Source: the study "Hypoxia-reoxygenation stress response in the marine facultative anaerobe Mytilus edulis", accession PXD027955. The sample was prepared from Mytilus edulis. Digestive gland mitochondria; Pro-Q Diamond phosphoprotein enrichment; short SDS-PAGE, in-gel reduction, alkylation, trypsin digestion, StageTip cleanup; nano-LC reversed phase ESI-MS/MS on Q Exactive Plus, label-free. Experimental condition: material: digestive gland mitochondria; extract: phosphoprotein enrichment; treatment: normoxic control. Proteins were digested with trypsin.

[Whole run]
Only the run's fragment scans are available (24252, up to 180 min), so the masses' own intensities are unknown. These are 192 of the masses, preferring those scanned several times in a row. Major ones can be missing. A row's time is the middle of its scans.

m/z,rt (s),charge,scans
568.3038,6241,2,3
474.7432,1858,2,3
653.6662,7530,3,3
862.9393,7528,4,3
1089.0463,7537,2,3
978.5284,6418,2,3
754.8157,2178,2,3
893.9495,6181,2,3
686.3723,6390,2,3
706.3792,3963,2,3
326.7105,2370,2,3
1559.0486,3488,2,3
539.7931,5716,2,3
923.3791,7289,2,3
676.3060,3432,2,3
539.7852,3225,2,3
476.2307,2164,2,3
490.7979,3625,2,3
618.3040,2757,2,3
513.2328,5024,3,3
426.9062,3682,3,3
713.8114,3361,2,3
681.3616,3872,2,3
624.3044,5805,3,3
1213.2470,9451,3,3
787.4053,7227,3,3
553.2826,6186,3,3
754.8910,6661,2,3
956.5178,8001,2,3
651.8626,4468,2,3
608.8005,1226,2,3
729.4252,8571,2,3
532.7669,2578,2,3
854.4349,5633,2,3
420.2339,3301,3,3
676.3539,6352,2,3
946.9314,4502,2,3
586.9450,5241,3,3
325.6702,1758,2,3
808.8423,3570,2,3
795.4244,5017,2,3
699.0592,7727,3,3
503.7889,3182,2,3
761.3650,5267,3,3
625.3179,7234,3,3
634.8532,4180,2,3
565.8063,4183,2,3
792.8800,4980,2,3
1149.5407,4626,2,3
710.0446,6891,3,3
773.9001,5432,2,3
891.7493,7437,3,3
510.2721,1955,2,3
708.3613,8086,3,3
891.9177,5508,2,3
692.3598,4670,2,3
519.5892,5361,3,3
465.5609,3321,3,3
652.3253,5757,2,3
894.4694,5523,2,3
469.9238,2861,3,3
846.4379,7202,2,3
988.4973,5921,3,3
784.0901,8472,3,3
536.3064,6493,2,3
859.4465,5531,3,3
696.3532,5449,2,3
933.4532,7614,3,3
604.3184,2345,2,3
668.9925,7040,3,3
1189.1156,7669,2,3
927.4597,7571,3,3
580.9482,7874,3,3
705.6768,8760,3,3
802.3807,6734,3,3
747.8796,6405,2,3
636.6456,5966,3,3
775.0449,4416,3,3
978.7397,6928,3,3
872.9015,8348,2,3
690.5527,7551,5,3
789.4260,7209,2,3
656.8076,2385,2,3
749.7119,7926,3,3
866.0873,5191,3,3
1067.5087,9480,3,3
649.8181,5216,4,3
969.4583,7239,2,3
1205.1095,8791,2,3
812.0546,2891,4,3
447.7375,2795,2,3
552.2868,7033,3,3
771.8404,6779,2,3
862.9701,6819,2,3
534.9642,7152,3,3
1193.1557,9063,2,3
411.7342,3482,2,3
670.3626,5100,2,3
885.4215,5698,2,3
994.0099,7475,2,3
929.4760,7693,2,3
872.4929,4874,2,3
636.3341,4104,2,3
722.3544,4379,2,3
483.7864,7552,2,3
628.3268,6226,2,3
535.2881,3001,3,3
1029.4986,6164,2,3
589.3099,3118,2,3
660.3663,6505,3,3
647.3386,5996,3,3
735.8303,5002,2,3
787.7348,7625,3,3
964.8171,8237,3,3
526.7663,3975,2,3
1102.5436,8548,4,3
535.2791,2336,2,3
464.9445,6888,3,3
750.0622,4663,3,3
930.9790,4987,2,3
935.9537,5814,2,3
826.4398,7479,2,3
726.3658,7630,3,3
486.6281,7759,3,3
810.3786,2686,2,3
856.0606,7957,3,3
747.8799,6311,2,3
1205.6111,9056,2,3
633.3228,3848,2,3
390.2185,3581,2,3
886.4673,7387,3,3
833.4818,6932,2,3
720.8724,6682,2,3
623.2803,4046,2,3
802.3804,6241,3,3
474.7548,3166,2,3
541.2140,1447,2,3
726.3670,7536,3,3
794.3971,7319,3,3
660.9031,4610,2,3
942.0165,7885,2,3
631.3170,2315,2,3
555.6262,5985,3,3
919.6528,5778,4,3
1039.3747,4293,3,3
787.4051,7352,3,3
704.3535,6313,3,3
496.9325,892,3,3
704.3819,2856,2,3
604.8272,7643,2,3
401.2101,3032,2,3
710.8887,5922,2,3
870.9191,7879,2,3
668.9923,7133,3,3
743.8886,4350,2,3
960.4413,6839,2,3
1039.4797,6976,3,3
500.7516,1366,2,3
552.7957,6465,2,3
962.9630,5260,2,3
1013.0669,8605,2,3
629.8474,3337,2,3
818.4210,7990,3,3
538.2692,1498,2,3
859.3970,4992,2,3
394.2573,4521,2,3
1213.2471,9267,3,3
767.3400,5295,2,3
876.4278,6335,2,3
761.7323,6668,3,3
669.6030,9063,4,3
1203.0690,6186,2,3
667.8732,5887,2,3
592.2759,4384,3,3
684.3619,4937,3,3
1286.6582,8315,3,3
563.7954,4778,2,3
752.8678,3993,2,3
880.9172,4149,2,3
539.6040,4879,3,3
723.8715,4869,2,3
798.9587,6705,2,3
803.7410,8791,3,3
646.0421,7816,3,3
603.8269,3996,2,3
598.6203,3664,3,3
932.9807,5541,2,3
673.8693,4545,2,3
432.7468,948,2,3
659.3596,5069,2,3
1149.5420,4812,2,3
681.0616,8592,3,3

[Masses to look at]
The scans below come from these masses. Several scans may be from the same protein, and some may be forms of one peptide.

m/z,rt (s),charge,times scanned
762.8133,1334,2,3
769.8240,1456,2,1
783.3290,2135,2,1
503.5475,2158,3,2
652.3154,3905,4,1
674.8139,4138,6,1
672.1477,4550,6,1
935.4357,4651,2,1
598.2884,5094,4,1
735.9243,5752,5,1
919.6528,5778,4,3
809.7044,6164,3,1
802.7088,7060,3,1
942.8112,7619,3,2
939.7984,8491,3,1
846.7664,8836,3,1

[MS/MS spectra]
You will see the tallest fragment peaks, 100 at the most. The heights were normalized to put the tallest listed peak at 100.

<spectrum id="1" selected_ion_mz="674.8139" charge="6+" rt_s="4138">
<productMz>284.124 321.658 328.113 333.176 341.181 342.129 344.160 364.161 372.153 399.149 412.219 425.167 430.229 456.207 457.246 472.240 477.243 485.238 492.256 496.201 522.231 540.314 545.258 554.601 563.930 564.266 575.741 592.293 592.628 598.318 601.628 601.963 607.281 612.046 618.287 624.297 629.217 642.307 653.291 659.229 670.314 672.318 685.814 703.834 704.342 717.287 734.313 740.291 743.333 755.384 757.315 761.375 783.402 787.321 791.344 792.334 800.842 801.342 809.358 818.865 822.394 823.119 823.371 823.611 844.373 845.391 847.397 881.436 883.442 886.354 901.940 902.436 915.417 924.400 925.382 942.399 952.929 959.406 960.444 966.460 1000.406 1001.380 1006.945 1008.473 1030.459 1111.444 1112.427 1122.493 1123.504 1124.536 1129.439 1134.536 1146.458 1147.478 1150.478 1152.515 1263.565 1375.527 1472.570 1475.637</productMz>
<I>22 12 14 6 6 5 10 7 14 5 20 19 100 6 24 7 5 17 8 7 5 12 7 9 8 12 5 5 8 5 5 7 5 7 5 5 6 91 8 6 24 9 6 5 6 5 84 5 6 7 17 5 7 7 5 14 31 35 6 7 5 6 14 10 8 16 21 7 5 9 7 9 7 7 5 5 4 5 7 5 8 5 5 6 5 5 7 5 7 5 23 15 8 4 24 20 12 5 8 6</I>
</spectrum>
Ion assignments:
333.176,y3
430.229,y4
545.258,y5
642.307,y6
321.658,y6^2
755.384,y7
1134.536,y10
952.929,y16^2
341.181,b3
456.207,b4
757.315,b6
886.354,b7
1000.406,b8
1129.439,b9
685.814,b11^2
743.333,b12^2
800.842,b13^2
942.399,b16^2
412.219,y4-H2O
624.297,y6-H2O
1008.473,y17-NH3^2
740.291,b6-NH3
1111.444,b9-H2O
1112.427,b9-NH3
734.313,b12-H2O^2
792.334,b13-NH3^2
284.124,DPA internal
328.113,PDD internal
342.129,PED internal
399.149,DDPA internal
425.167,PDPD internal
472.240,KIDD internal
496.201,PDPDA internal
540.314,PADKK internal
629.217,PDDWD internal
801.342,b13^2 13C
Proposed peptides:
* KPDDWDENEKIDDPADKKPEDWDKPEH[Oxidation]IPDPDAK, probability 0.35
* KPDDWDENEKIDDPADKKPEDWDKP[Oxidation]EHIPDPDAK, probability 0.35
* KPDDWDENEKIDDPADKKPEDW[Oxidation]DKPEHIPDPDAK, probability 0.05
Source protein: Calreticulin (MEDL_18512, A0A8S3R7D4), if the peptide is right

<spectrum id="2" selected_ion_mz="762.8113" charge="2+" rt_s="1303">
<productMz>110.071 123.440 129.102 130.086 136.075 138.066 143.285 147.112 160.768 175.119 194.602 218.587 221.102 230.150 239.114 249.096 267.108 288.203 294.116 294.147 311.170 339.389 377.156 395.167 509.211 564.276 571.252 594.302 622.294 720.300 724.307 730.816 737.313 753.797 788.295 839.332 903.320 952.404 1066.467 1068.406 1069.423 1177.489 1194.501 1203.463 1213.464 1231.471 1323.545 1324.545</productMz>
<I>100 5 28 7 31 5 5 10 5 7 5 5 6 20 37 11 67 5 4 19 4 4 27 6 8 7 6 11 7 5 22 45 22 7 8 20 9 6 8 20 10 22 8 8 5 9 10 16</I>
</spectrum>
Ion assignments:
147.112,y1
294.147,y2
571.252,y5
788.295,y7
903.320,y8
267.108,b2
395.167,b3
509.211,b4
622.294,b5
737.313,b6
1068.406,b10
1231.471,b11
129.102,y1-H2O
130.086,y1-NH3
230.150,y2-CH4SO
564.276,y6-CH4SO
724.307,y7-CH4SO
839.332,y8-CH4SO
249.096,b2-H2O
377.156,b3-H2O
720.300,b6-NH3
1213.464,b11-H2O
239.114,a2
730.816,parent-CH4SO^2
753.797,parent-H2O^2
110.071,immonium H
136.075,immonium Y
Proposed peptides:
* HEQNIDC[Carbamidomethyl]GGGYM[Oxidation]K, probability 0.99
Source protein: Calreticulin (MEDL_18512, A0A8S3R7D4)

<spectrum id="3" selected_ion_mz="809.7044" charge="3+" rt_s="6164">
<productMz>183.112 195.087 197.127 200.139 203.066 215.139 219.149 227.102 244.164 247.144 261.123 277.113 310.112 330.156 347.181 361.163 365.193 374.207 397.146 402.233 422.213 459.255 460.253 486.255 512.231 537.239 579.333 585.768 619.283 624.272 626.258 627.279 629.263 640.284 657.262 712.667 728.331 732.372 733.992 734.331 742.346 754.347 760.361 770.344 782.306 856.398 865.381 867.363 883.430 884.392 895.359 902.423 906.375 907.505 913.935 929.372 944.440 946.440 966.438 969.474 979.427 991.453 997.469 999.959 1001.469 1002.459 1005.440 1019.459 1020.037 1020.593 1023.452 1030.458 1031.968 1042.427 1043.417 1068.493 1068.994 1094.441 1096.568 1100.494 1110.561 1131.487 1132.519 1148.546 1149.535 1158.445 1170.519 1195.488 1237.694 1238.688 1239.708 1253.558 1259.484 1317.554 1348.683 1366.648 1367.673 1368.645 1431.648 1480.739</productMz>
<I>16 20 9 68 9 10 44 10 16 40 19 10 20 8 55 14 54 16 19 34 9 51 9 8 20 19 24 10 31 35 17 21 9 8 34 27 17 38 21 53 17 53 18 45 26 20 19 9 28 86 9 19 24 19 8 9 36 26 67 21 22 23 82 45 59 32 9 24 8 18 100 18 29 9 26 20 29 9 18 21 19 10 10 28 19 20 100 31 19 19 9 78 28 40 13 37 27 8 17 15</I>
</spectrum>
Ion assignments:
402.233,y4
459.255,y5
619.283,y6
732.372,y7
966.438,y9
1023.452,y10
512.231,y10^2
1170.519,y11
585.768,y11^2
1317.554,y12
902.423,y16^2
1031.968,y19^2
1100.494,y20^2
733.992,y20^3
365.193,b3
422.213,b4
537.239,b5
624.272,b6
361.163,b7^2
884.392,b8
997.469,b9
1110.561,b10
1005.440,y10-H2O
1253.558,y12-CH4SO
1366.648,y13-CH4SO
999.959,y19-CH4SO^2
1068.493,y20-CH4SO^2
347.181,b3-H2O
867.363,b8-NH3
200.139,a2
856.398,a8
969.474,a9
310.112,HGD internal
374.207,PYL internal
397.146,HGDS internal
734.331,y20^3 13C
1068.994,y20-CH4SO^2 13C
Proposed peptides:
* NLHGDSPYLIM[Oxidation]FGPDIC[Carbamidomethyl]GPGTK with a sodium ion in place of a proton (+21.982 Da) (unlocalised), probability 0.90
Source protein: Calreticulin (MEDL_18512, A0A8S3R7D4)

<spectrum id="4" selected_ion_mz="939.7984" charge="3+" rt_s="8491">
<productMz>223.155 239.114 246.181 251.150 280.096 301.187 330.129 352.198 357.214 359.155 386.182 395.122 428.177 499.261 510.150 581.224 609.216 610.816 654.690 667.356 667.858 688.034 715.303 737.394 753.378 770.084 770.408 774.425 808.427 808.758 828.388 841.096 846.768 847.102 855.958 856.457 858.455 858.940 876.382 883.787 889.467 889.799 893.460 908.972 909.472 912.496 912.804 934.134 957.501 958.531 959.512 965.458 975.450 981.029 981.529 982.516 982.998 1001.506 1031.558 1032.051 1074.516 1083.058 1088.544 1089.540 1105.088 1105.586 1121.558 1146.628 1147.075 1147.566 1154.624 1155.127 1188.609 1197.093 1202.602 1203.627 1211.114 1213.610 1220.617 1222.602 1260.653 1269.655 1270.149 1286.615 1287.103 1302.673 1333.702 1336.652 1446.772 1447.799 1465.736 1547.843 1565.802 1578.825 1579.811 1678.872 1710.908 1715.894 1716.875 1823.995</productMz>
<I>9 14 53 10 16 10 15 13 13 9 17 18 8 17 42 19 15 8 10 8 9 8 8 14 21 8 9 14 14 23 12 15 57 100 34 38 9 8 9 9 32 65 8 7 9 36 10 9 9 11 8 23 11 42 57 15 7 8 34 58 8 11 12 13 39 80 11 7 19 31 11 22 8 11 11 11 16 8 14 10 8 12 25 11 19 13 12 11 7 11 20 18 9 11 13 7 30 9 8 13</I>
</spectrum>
Ion assignments:
246.181,y2
753.378,y6
965.458,y8
1121.558,y9
1220.617,y10
610.816,y10^2
1333.702,y11
667.356,y11^2
1547.843,y13
774.425,y13^2
1710.908,y14
855.958,y14^2
1823.995,y15
912.496,y15^2
981.029,y16^2
1031.558,y17^2
1105.088,y18^2
1154.624,y19^2
808.427,y20^3
1269.655,y21^2
846.768,y21^3
889.467,y22^3
280.096,b2
395.122,b3
510.150,b4
609.216,b5
1286.615,b21^2
357.214,y3-H2O
1202.602,y10-H2O
1203.627,y20-NH3^2
1260.653,y21-H2O^2
581.224,a5
330.129,DDV internal
352.198,THL internal
359.155,KDD internal
386.182,FTH internal
428.177,PDNT internal
667.858,y11^2 13C
808.758,y20^3 13C
847.102,y21^3 13C
856.457,y14^2 13C
889.799,y22^3 13C
981.529,y16^2 13C
1032.051,y17^2 13C
1105.586,y18^2 13C
1155.127,y19^2 13C
1270.149,y21^2 13C
Proposed peptides:
* C[Trioxidation]KDDVFTHLYTLIVRPDNTYEVK, probability 0.30
Source protein: Calreticulin (MEDL_18512, A0A8S3R7D4), if the peptide is right

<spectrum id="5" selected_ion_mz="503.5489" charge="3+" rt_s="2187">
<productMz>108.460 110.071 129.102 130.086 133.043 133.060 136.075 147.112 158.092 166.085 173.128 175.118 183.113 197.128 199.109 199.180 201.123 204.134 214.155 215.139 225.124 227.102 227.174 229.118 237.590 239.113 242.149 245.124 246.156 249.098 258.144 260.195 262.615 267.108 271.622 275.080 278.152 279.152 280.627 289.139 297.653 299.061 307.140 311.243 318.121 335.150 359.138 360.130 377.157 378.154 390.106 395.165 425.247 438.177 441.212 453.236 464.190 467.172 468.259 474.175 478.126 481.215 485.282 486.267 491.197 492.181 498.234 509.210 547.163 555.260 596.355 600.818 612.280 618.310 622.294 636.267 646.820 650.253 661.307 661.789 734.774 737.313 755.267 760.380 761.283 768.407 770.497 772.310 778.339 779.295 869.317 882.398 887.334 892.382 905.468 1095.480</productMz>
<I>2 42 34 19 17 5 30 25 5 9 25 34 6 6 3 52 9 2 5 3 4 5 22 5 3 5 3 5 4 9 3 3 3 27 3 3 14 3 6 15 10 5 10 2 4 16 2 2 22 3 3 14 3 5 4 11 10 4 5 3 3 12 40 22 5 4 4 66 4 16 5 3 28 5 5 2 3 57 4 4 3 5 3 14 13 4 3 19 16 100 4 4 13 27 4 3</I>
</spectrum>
Against scan 2, this peptide measures about 15.98 Da lighter. Recurring here: scan 2's b2, b3, b4, b5, b6 and y1. Moved by the same mass: that scan's y5 to 555.260, y7 to 772.310, y8 to 887.334.
Ion assignments:
147.112,y1
278.152,y2
441.212,y3
498.234,y4
555.260,y5
612.280,y6
772.310,y7
887.334,y8
267.108,b2
395.165,b3
509.210,b4
622.294,b5
737.313,b6
129.102,y1-H2O
130.086,y1-NH3
481.215,y4-NH3
869.317,y8-H2O
249.098,b2-H2O
377.157,b3-H2O
491.197,b4-H2O
492.181,b4-NH3
239.113,a2
275.080,C[Carbamidomethyl]GG internal
390.106,DC[Carbamidomethyl]GG internal
110.071,immonium H
133.043,immonium C(cam)
136.075,immonium Y
Proposed peptides:
* HEQNIDC[Carbamidomethyl]GGGYMK, probability 0.99
Source protein: Calreticulin (MEDL_18512, A0A8S3R7D4)

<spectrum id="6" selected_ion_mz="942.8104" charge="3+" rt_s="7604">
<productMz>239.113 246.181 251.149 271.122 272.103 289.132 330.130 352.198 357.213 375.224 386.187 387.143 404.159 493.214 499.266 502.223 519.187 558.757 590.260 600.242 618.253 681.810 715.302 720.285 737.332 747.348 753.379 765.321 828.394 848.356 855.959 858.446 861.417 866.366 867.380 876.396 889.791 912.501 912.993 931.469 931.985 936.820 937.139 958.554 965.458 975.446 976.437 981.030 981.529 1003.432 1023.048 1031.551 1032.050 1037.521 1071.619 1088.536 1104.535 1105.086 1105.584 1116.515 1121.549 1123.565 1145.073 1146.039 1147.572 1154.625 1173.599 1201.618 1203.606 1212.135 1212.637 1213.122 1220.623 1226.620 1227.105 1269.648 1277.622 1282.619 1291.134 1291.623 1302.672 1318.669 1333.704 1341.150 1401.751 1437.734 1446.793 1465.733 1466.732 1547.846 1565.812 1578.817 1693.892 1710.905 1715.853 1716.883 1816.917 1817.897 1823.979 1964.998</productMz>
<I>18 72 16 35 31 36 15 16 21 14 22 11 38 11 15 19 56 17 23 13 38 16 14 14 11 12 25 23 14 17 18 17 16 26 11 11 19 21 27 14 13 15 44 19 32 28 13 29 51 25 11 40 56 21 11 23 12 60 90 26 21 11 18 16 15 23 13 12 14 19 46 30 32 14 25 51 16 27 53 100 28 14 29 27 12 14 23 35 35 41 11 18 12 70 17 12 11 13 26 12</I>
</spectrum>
Ion assignments:
246.181,y2
375.224,y3
753.379,y6
965.458,y8
1121.549,y9
1220.623,y10
1333.704,y11
1446.793,y12
1547.846,y13
1710.905,y14
855.959,y14^2
1823.979,y15
912.501,y15^2
981.030,y16^2
1031.551,y17^2
1105.086,y18^2
1154.625,y19^2
1212.135,y20^2
1269.648,y21^2
289.132,b2
404.159,b3
519.187,b4
618.253,b5
765.321,b6
866.366,b7
1003.432,b8
502.223,b8^2
1116.515,b9
558.757,b9^2
747.348,b12^2
931.469,b15^2
1037.521,b17^2
1145.073,b19^2
1226.620,b20^2
1291.134,b21^2
357.213,y3-H2O
1104.535,y9-NH3
1203.606,y10-NH3
1693.892,y14-NH3
1023.048,y17-NH3^2
271.122,b2-H2O
272.103,b2-NH3
600.242,b5-H2O
848.356,b7-H2O
493.214,b8-H2O^2
681.810,b11-H2O^2
1282.619,b21-NH3^2
590.260,a5
737.332,a6
936.820,parent-H2O^3
937.139,parent-NH3^3
239.113,TH internal
251.149,HL internal
330.130,DDV internal
352.198,THL internal
499.266,FTHL internal
720.285,PDNTYE internal
981.529,y16^2 13C
1032.050,y17^2 13C
1105.584,y18^2 13C
1212.637,y20^2 13C
Proposed peptides:
* C[Carbamidomethyl]KDDVFTHLYTLIVRPDNTYEVK, probability 0.99
Source protein: Calreticulin (MEDL_18512, A0A8S3R7D4)

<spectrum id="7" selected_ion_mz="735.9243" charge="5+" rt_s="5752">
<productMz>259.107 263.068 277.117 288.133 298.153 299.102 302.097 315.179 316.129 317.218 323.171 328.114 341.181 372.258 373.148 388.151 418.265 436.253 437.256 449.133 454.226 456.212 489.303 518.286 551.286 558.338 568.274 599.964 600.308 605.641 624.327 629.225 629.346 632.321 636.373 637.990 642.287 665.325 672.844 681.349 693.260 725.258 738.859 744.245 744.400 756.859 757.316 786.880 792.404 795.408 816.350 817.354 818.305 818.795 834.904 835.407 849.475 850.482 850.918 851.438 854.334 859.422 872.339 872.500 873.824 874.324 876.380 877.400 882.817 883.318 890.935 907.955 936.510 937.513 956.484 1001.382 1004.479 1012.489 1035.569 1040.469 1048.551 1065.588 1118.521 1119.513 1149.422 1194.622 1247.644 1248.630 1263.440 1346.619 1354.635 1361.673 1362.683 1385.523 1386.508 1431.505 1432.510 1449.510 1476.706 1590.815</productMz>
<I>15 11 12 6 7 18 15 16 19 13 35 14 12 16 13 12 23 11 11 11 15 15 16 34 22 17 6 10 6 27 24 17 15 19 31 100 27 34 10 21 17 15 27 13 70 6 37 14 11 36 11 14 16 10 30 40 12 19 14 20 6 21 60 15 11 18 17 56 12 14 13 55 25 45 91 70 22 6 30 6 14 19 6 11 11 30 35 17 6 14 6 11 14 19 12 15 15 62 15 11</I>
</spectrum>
Ion assignments:
372.258,y3
558.338,y4
744.400,y6
872.500,y7
1035.569,y8
518.286,y8^2
1247.644,y10
624.327,y10^2
1361.673,y11
681.349,y11^2
1476.706,y12
738.859,y12^2
795.408,y13^2
859.422,y14^2
907.955,y15^2
605.641,y15^3
956.484,y16^2
637.990,y16^3
341.181,b3
456.212,b4
642.287,b5
757.316,b6
872.339,b7
1001.382,b8
1263.440,b10
1449.510,b12
725.258,b12^2
818.305,b13^2
882.817,b14^2
672.844,y11-NH3^2
786.880,y13-NH3^2
850.918,y14-NH3^2
1012.489,y17-NH3^2
323.171,b3-H2O
854.334,b7-H2O
1431.505,b12-H2O
873.824,b14-H2O^2
263.068,M[Oxidation]D internal
288.133,EW-CO internal
302.097,DGE internal
315.179,WK internal
316.129,EW internal
328.114,PDD internal
373.148,GEW internal
436.253,PPQI internal
449.133,EM[Oxidation]DG internal
454.226,PQID internal
568.274,PQIDN internal
665.325,PPQIDN internal
744.245,PDDWDD internal
874.324,b14-H2O^2 13C
883.318,b14^2 13C
1362.683,y11 13C
1432.510,b12-H2O 13C
Proposed peptides:
* KPDDWDDEM[Oxidation]DGEWEPPQIDNPDYKGEWKPK, probability 0.99
Source protein: Calreticulin (MEDL_18512, A0A8S3R7D4)

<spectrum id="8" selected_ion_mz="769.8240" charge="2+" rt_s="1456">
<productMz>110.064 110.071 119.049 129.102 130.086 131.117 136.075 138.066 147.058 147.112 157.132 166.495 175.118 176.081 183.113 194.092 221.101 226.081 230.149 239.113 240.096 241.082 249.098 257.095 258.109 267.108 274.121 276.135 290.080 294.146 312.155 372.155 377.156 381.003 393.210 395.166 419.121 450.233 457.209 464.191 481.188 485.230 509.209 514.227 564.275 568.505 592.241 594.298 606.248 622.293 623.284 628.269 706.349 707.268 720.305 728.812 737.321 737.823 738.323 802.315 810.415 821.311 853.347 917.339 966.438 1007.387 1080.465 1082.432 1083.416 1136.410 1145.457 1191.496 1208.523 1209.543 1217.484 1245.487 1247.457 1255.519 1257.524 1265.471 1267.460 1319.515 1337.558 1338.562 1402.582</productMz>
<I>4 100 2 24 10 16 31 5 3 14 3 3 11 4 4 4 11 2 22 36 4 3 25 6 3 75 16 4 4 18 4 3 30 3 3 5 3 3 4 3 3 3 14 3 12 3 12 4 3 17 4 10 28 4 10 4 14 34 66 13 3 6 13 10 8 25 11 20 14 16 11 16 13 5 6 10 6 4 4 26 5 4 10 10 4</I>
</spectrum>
Compared with scan 2, the neutral mass is about 14.03 Da heavier. Recurring here: scan 2's b2, b3, b4, b5, b6, y1 and y2. Moved by the same mass: scan 2's b10 to 1082.432, b11 to 1245.487, y7 to 802.315, y8 to 917.339.
Ion assignments:
147.112,y1
294.146,y2
457.209,y3
514.227,y4
628.269,y6
802.315,y7
917.339,y8
267.108,b2
395.166,b3
509.209,b4
622.293,b5
737.321,b6
1082.432,b10
1245.487,b11
129.102,y1-H2O
130.086,y1-NH3
230.149,y2-CH4SO
276.135,y2-H2O
393.210,y3-CH4SO
450.233,y4-CH4SO
564.275,y6-CH4SO
738.323,y7-CH4SO
853.347,y8-CH4SO
1080.465,y10-CH4SO
1208.523,y11-CH4SO
1255.519,y11-NH3
249.098,b2-H2O
377.156,b3-H2O
1007.387,b9-H2O
239.113,a2
594.298,a5
737.823,parent-CH4SO^2
240.096,EQ-H2O internal
258.109,EQ internal
290.080,DC[Propionamide] internal
485.230,EQNI internal
110.071,immonium H
136.075,immonium Y
Proposed peptides:
* HEQNIDC[Propionamide]GGGYM[Oxidation]K, probability 0.75
Source protein: Calreticulin (MEDL_18512, A0A8S3R7D4), if the peptide is right

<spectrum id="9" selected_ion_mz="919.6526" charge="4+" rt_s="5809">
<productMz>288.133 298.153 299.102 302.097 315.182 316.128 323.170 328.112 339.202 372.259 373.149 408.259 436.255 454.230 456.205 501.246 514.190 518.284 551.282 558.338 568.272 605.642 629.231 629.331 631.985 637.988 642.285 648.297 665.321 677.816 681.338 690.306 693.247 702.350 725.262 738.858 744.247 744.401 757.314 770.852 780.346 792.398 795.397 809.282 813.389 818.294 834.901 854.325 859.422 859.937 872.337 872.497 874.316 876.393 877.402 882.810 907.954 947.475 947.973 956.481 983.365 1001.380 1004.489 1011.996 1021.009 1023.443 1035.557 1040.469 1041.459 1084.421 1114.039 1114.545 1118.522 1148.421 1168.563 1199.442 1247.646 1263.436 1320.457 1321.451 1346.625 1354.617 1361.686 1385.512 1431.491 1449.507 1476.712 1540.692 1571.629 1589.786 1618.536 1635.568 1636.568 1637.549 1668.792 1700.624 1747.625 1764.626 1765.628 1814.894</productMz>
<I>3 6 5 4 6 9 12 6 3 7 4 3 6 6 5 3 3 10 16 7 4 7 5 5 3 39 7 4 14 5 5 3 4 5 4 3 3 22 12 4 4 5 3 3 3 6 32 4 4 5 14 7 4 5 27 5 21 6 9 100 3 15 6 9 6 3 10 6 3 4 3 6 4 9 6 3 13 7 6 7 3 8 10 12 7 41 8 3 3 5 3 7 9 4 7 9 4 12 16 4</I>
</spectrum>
The same neutral mass as scan 7, in a different charge state. Shared peaks include that scan's y12, y12^2, y13^2, y14^2, y15^2, y15^3, y16^2 and y16^3.
Ion assignments:
372.259,y3
558.338,y4
744.401,y6
872.497,y7
1035.557,y8
518.284,y8^2
1247.646,y10
1361.686,y11
681.338,y11^2
1476.712,y12
738.858,y12^2
1589.786,y13
795.397,y13^2
859.422,y14^2
1814.894,y15
907.954,y15^2
605.642,y15^3
956.481,y16^2
637.988,y16^3
1021.009,y17^2
1114.039,y18^2
456.205,b4
642.285,b5
757.314,b6
872.337,b7
1001.380,b8
1148.421,b9
1263.436,b10
1320.457,b11
1449.507,b12
725.262,b12^2
1635.568,b13
818.294,b13^2
1764.626,b14
882.810,b14^2
947.475,y16-H2O^2
947.973,y16-NH3^2
1011.996,y17-H2O^2
323.170,b3-H2O
854.325,b7-H2O
983.365,b8-H2O
1084.421,b9-CH4SO
1199.442,b10-CH4SO
1385.512,b12-CH4SO
1431.491,b12-H2O
1618.536,b13-NH3
809.282,b13-H2O^2
1700.624,b14-CH4SO
288.133,EW-CO internal
302.097,DGE internal
315.182,WK internal
316.128,EW internal
328.112,PDD internal
339.202,PQI internal
373.149,GEW internal
436.255,PPQI internal
454.230,PQID internal
501.246,KGEW internal
514.190,PDDW internal
551.282,PPQID internal
568.272,PQIDN internal
665.321,PPQIDN internal
690.306,PDYKGE internal
744.247,PDDWDD internal
1114.545,y18^2 13C
1321.451,b11 13C
1636.568,b13 13C
1765.628,b14 13C
Proposed peptides:
* KPDDWDDEM[Oxidation]DGEWEPPQIDNPDYKGEWKPK, probability 0.99
Source protein: Calreticulin (MEDL_18512, A0A8S3R7D4)

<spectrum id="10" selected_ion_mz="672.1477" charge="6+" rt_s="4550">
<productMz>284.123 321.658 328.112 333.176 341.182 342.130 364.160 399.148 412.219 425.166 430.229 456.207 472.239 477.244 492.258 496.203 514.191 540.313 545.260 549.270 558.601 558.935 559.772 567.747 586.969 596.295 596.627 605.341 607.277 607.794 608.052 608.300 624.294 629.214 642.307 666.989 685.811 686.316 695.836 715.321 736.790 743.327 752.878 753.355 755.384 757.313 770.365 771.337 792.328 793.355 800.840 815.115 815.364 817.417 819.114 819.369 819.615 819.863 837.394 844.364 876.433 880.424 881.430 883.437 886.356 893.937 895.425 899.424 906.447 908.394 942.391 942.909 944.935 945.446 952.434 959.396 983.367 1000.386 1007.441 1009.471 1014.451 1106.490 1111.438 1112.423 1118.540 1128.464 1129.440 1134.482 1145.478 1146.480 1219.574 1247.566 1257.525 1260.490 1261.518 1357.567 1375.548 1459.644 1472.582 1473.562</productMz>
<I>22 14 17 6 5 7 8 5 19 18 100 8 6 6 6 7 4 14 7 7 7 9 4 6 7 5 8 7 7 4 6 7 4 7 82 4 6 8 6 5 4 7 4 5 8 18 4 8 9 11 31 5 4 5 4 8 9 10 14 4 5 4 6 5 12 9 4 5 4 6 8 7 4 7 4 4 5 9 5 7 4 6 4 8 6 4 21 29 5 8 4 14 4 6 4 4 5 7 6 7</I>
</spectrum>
Ion assignments:
333.176,y3
430.229,y4
545.260,y5
642.307,y6
321.658,y6^2
755.384,y7
1118.540,y10
559.772,y10^2
944.935,y16^2
341.182,b3
456.207,b4
757.313,b6
886.356,b7
1000.386,b8
1129.440,b9
1257.525,b10
685.811,b11^2
743.327,b12^2
800.840,b13^2
942.391,b16^2
412.219,y4-H2O
624.294,y6-H2O
983.367,b8-NH3
1111.438,b9-H2O
1112.423,b9-NH3
792.328,b13-NH3^2
284.123,DPA internal
328.112,PDD internal
342.130,PED internal
364.160,PEH internal
399.148,DDPA internal
425.166,PDPD internal
472.239,KIDD internal
477.244,PEHI internal
492.258,KPEH internal
496.203,PDPDA internal
514.191,PDDW internal
540.313,PADKK internal
629.214,PDDWD internal
686.316,b11^2 13C
Proposed peptides:
* KPDDWDENEKIDDPADKKPEDWDKPEHIPDPDAK, probability 0.99
Source protein: Calreticulin (MEDL_18512, A0A8S3R7D4)

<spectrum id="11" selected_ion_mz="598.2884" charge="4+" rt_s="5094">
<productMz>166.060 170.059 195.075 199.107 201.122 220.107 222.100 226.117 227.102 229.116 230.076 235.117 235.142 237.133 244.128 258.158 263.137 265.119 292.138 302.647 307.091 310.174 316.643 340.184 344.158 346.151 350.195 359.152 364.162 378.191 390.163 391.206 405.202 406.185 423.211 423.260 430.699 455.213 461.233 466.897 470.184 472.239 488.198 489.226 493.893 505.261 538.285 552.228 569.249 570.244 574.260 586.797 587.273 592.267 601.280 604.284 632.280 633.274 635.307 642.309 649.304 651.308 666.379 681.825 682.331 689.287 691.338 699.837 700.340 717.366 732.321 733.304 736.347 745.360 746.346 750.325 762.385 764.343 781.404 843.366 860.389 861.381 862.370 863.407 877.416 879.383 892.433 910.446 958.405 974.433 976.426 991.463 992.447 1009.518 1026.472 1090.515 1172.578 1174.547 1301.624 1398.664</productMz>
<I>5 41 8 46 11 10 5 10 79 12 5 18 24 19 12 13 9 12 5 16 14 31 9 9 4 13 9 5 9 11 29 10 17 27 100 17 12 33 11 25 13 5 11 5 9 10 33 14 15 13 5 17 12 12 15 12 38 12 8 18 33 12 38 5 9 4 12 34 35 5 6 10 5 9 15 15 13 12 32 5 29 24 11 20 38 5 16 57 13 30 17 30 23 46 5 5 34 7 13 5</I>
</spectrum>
Ion assignments:
310.174,y2
423.260,y3
538.285,y4
666.379,y5
781.404,y6
391.206,y6^2
910.446,y7
1009.518,y8
505.261,y8^2
1172.578,y9
586.797,y9^2
1301.624,y10
651.308,y10^2
1398.664,y11
699.837,y11^2
466.897,y11^3
423.211,b3
649.304,b5
762.385,b6
877.416,b7
991.463,b8
862.370,b14^2
892.433,y7-H2O
642.309,y10-H2O^2
691.338,y11-NH3^2
405.202,b3-H2O
974.433,b8-NH3
258.158,a2
199.107,PE-CO internal
201.122,ID-CO internal
227.102,PE internal
229.116,ID internal
230.076,DN internal
235.117,HP internal
235.142,YV-CO internal
237.133,VH internal
244.128,DK internal
263.137,YV internal
340.184,PEI internal
346.151,HPE-H2O internal
359.152,DKD internal
364.162,HPE internal
390.163,PEY internal
455.213,PEID internal
472.239,VEDK internal
488.198,EDKD internal
733.304,PEYVED internal
700.340,y11^2 13C
Proposed peptides:
* WVHPEIDNPEYVEDKDLYK as its M+1 isotope, probability 0.90
Source protein: Calreticulin (MEDL_18512, A0A8S3R7D4)

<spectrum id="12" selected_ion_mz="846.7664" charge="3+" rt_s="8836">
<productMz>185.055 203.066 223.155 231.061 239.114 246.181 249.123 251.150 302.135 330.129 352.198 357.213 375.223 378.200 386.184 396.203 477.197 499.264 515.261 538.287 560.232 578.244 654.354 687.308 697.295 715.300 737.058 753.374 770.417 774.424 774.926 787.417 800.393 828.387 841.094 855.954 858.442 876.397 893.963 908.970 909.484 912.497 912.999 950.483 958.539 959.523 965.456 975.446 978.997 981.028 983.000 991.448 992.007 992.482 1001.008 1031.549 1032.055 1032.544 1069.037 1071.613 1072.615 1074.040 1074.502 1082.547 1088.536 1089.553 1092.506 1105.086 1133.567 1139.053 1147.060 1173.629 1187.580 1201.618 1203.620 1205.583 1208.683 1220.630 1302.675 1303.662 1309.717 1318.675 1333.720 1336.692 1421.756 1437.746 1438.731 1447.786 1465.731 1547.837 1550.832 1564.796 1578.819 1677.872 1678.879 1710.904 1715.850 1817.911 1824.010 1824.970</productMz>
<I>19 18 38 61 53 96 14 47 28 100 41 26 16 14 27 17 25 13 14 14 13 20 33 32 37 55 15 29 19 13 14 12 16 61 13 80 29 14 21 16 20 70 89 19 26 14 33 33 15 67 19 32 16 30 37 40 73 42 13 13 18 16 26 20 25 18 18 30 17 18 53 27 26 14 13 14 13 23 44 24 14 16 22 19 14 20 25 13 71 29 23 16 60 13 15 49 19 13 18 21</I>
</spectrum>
Against scan 6, the neutral mass is about 288.13 Da lighter. Shared peaks include scan 6's y11, y13, y14, y14^2, y15^2, y16^2, y17^2 and y18^2. Moved by the same mass: scan 6's b4 to 231.061 (b2 here), b5 to 330.129 (b3 here), b6 to 477.197 (b4 here), b7 to 578.244 (b5 here), b8 to 715.300 (b6 here).
Ion assignments:
246.181,y2
375.223,y3
538.287,y4
753.374,y6
965.456,y8
1220.630,y10
1333.720,y11
1547.837,y13
774.424,y13^2
1710.904,y14
855.954,y14^2
912.497,y15^2
981.028,y16^2
1031.549,y17^2
1105.086,y18^2
737.058,y18^3
231.061,b2
330.129,b3
477.197,b4
578.244,b5
715.300,b6
828.387,b7
991.448,b8
1092.506,b9
1205.583,b10
1318.675,b11
787.417,b13^2
950.483,b16^2
1001.008,b17^2
1082.547,b18^2
1147.060,b19^2
357.213,y3-H2O
560.232,b5-H2O
697.295,b6-H2O
1187.580,b10-H2O
992.007,b17-H2O^2
203.066,a2
302.135,a3
687.308,a6
800.393,a7
841.094,parent-NH3^3
223.155,HL-CO internal
239.114,TH internal
249.123,FT internal
251.150,HL internal
352.198,THL internal
378.200,LYT internal
386.184,FTH internal
499.264,FTHL internal
515.261,THLY internal
774.926,y13^2 13C
912.999,y15^2 13C
1032.055,y17^2 13C
Proposed peptides:
* DDVFTHLYTLIVRPDNTYEVK, probability 0.99
Source protein: Calreticulin (MEDL_18512, A0A8S3R7D4)

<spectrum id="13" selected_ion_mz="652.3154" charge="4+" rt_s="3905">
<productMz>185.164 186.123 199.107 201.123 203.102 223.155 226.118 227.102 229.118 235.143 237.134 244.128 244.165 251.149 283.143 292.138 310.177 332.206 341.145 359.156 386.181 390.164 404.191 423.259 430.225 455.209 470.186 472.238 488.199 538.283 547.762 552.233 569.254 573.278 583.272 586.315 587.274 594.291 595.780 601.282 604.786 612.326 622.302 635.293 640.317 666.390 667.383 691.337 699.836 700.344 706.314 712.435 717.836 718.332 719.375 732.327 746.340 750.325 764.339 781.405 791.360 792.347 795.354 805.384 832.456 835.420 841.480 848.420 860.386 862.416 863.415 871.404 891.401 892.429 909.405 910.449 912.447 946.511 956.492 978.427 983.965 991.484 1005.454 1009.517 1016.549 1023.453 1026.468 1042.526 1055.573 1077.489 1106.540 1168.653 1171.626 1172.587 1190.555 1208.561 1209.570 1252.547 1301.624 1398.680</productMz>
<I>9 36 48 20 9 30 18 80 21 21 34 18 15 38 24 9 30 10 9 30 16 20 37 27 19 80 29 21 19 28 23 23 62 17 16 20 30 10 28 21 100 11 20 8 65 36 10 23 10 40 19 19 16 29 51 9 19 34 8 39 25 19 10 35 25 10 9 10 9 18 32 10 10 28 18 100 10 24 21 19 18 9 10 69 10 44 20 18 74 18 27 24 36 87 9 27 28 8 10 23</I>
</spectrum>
Ion assignments:
310.177,y2
423.259,y3
538.283,y4
666.390,y5
781.405,y6
910.449,y7
1009.517,y8
1172.587,y9
1301.624,y10
1398.680,y11
699.836,y11^2
983.965,y16^2
186.123,b2
404.191,b3
640.317,b5
547.762,b9^2
1208.561,b10
604.786,b10^2
717.836,b12^2
892.429,y7-H2O
691.337,y11-NH3^2
862.416,y14-NH3^2
386.181,b3-H2O
622.302,b5-H2O
1077.489,b9-NH3
1190.555,b10-H2O
595.780,b10-H2O^2
1026.468,b17-NH3^2
612.326,a5
199.107,PE-CO internal
201.123,ID-CO internal
227.102,PE internal
229.118,ID internal
237.134,VH internal
244.128,DK internal
341.145,NPE internal
359.156,DKD internal
390.164,PEY internal
455.209,PEID internal
472.238,VEDK internal
488.199,EDKD internal
569.254,PEIDN internal
1209.570,b10 13C
Proposed peptides:
* GKW[Dioxidation]VHPEIDNPEYVEDKDLYK, probability 0.90
Source protein: Calreticulin (MEDL_18512, A0A8S3R7D4)

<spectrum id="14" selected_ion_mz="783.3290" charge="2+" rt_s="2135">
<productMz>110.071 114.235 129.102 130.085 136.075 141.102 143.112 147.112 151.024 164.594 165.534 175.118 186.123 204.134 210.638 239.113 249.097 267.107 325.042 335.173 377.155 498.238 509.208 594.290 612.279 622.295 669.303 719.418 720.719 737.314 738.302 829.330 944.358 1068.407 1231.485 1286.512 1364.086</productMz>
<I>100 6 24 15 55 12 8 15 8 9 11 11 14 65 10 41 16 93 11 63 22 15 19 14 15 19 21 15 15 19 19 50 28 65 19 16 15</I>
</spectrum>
Ion assignments:
204.134,y1
335.173,y2
498.238,y3
612.279,y5
669.303,y6
829.330,y7
944.358,y8
267.107,b2
509.208,b4
622.295,b5
737.314,b6
1068.407,b10
1231.485,b11
186.123,y1-H2O
249.097,b2-H2O
377.155,b3-H2O
239.113,a2
110.071,immonium H
136.075,immonium Y
Proposed peptides:
* HEQNIDC[Carbamidomethyl]GGGYMK[Carbamidomethyl], probability 0.50
* HEQNIDC[Carbamidomethyl]GGGYM[Carbamidomethyl]K, probability 0.25
Source protein: Calreticulin (MEDL_18512, A0A8S3R7D4), if the peptide is right

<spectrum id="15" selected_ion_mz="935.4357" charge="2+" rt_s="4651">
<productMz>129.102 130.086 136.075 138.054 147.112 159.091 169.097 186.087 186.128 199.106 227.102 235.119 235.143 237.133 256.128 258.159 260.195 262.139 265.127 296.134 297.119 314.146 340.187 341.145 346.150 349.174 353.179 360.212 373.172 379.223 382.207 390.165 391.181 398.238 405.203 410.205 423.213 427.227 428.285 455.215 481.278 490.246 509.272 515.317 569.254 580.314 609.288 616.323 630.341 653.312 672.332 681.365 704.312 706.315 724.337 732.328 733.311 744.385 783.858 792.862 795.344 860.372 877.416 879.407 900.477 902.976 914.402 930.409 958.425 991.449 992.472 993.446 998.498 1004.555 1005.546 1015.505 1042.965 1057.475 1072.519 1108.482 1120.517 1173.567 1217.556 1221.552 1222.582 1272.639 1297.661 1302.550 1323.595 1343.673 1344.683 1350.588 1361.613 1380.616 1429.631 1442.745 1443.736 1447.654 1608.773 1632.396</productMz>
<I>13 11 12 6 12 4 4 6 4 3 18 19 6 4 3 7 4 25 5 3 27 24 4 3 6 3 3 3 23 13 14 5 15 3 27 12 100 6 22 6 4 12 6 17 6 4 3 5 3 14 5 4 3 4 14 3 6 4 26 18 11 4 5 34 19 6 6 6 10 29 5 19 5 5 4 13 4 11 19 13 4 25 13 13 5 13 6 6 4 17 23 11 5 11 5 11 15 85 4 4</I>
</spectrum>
Ion assignments:
147.112,y1
262.139,y2
391.181,y3
490.246,y4
653.312,y5
879.407,y7
993.446,y8
1108.482,y9
1221.552,y10
1350.588,y11
1447.654,y12
724.337,y12^2
792.862,y13^2
423.213,b3
877.416,b7
1217.556,b10
609.288,b10^2
1380.616,b11
129.102,y1-H2O
130.086,y1-NH3
373.172,y3-H2O
1429.631,y12-H2O
783.858,y13-H2O^2
405.203,b3-H2O
744.385,b6-H2O
258.159,a2
199.106,PE-CO internal
227.102,PE internal
235.119,HP internal
237.133,VH internal
340.187,PEI internal
341.145,NPE internal
390.165,PEY internal
455.215,PEID internal
569.254,PEIDN internal
136.075,immonium Y
159.091,immonium W
Proposed peptides:
* WVHPEIDNPEYVEDK, probability 0.99
Source protein: Calreticulin (MEDL_18512, A0A8S3R7D4)
Likely also present: QGQIVAVTGDGVNDSPALK/2 at m/z 934.99, with b2 186.087, y2 260.195, b3 314.146, b4 427.227, y4 428.285, y5 515.317, y6 630.341, y9 900.477, y10 1015.505, y11 1072.519, y12 1173.567, y13 1272.639, y14 1343.673, y15 1442.745

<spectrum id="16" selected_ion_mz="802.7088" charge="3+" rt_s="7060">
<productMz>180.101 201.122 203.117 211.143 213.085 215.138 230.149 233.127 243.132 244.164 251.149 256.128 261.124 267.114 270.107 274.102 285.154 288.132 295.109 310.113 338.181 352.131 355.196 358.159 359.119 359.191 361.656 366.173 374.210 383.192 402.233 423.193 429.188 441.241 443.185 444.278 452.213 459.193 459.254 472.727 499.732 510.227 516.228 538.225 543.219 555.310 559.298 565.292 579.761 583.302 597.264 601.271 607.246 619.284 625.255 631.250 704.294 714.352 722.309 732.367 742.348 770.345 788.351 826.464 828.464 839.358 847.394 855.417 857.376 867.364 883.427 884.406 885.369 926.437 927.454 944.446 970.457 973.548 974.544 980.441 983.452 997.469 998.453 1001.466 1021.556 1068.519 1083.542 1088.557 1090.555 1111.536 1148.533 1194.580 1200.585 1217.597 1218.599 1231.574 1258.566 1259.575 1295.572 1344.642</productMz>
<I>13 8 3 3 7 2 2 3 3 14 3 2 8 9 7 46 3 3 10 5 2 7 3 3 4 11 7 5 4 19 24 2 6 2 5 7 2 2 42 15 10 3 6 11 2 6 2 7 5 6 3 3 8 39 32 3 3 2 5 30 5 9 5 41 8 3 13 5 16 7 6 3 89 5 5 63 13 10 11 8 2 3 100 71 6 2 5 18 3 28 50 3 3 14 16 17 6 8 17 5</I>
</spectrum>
Relative to scan 3, this peptide measures about 20.99 Da lighter. Recurring here: that scan's y4, y5, y6 and y7.
Ion assignments:
402.233,y4
459.254,y5
619.284,y6
732.367,y7
847.394,y8
944.446,y9
472.727,y9^2
1001.466,y10
1148.533,y11
1295.572,y12
366.173,b3
423.193,b4
538.225,b5
625.255,b6
722.309,b7
361.656,b7^2
885.369,b8
443.185,b8^2
998.453,b9
499.732,b9^2
1111.536,b10
1258.566,b11
230.149,y2-H2O
441.241,y5-H2O
601.271,y6-H2O
714.352,y7-H2O
926.437,y9-H2O
983.452,y10-H2O
1231.574,y12-CH4SO
607.246,b6-H2O
704.294,b7-H2O
867.364,b8-H2O
980.441,b9-H2O
1194.580,b11-CH4SO
201.122,a2
338.181,a3
510.227,a5
597.264,a6
857.376,a8
970.457,a9
1083.542,a10
213.085,PD internal
233.127,PY-CO internal
251.149,LH internal
256.128,PGT internal
261.124,PY internal
267.114,M[Oxidation]F-CO internal
270.107,GPD internal
295.109,M[Oxidation]F internal
310.113,HGD internal
352.131,M[Oxidation]FG internal
374.210,LIM[Oxidation] internal
383.192,GPDI internal
543.219,PDIC[Carbamidomethyl]G internal
1259.575,b11 13C
Proposed peptides:
* N[Deamidated]LHGDSPYLIM[Oxidation]FGPDIC[Carbamidomethyl]GPGTK, probability 0.98
Source protein: Calreticulin (MEDL_18512, A0A8S3R7D4)

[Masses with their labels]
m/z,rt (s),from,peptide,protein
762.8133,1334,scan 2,HEQNIDC[Carbamidomethyl]GGGYM[Oxidation]K,Calreticulin (A0A8S3R7D4)
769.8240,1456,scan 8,HEQNIDC[Propionamide]GGGYM[Oxidation]K (uncertain),"Calreticulin (A0A8S3R7D4), if the peptide is right"
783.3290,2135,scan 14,HEQNIDC[Carbamidomethyl]GGGYMK[Carbamidomethyl] (only a guess),"Calreticulin (A0A8S3R7D4), if the peptide is right"
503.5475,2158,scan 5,HEQNIDC[Carbamidomethyl]GGGYMK,Calreticulin (A0A8S3R7D4)
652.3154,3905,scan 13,GKW[Dioxidation]VHPEIDNPEYVEDKDLYK,Calreticulin (A0A8S3R7D4)
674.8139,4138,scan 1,KPDDWDENEKIDDPADKKPEDWDKPEH[Oxidation]IPDPDAK (only a guess),"Calreticulin (A0A8S3R7D4), if the peptide is right"
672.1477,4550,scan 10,KPDDWDENEKIDDPADKKPEDWDKPEHIPDPDAK,Calreticulin (A0A8S3R7D4)
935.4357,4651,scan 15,WVHPEIDNPEYVEDK,Calreticulin (A0A8S3R7D4)
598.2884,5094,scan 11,WVHPEIDNPEYVEDKDLYK as its M+1 isotope,Calreticulin (A0A8S3R7D4)
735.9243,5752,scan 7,KPDDWDDEM[Oxidation]DGEWEPPQIDNPDYKGEWKPK,Calreticulin (A0A8S3R7D4)
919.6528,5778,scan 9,KPDDWDDEM[Oxidation]DGEWEPPQIDNPDYKGEWKPK,Calreticulin (A0A8S3R7D4)
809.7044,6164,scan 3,NLHGDSPYLIM[Oxidation]FGPDIC[Carbamidomethyl]GPGTK with a sodium ion in place of a proton (+21.982 Da); the site is not settled,Calreticulin (A0A8S3R7D4)
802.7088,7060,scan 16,N[Deamidated]LHGDSPYLIM[Oxidation]FGPDIC[Carbamidomethyl]GPGTK,Calreticulin (A0A8S3R7D4)
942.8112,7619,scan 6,C[Carbamidomethyl]KDDVFTHLYTLIVRPDNTYEVK,Calreticulin (A0A8S3R7D4)
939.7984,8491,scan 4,C[Trioxidation]KDDVFTHLYTLIVRPDNTYEVK (only a guess),"Calreticulin (A0A8S3R7D4), if the peptide is right"
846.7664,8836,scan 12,DDVFTHLYTLIVRPDNTYEVK,Calreticulin (A0A8S3R7D4)

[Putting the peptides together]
- Scans 2, 3, 5, 6, 7, 9, 10, 11, 12, 13, 15 and 16: 9 peptides of Calreticulin (MEDL_18512, A0A8S3R7D4). These scans cover residues 99-111, 121-142, 163-185, 215-278 and 287-307 of its 412 residues. Scans 1, 4, 8 and 14 may belong here too.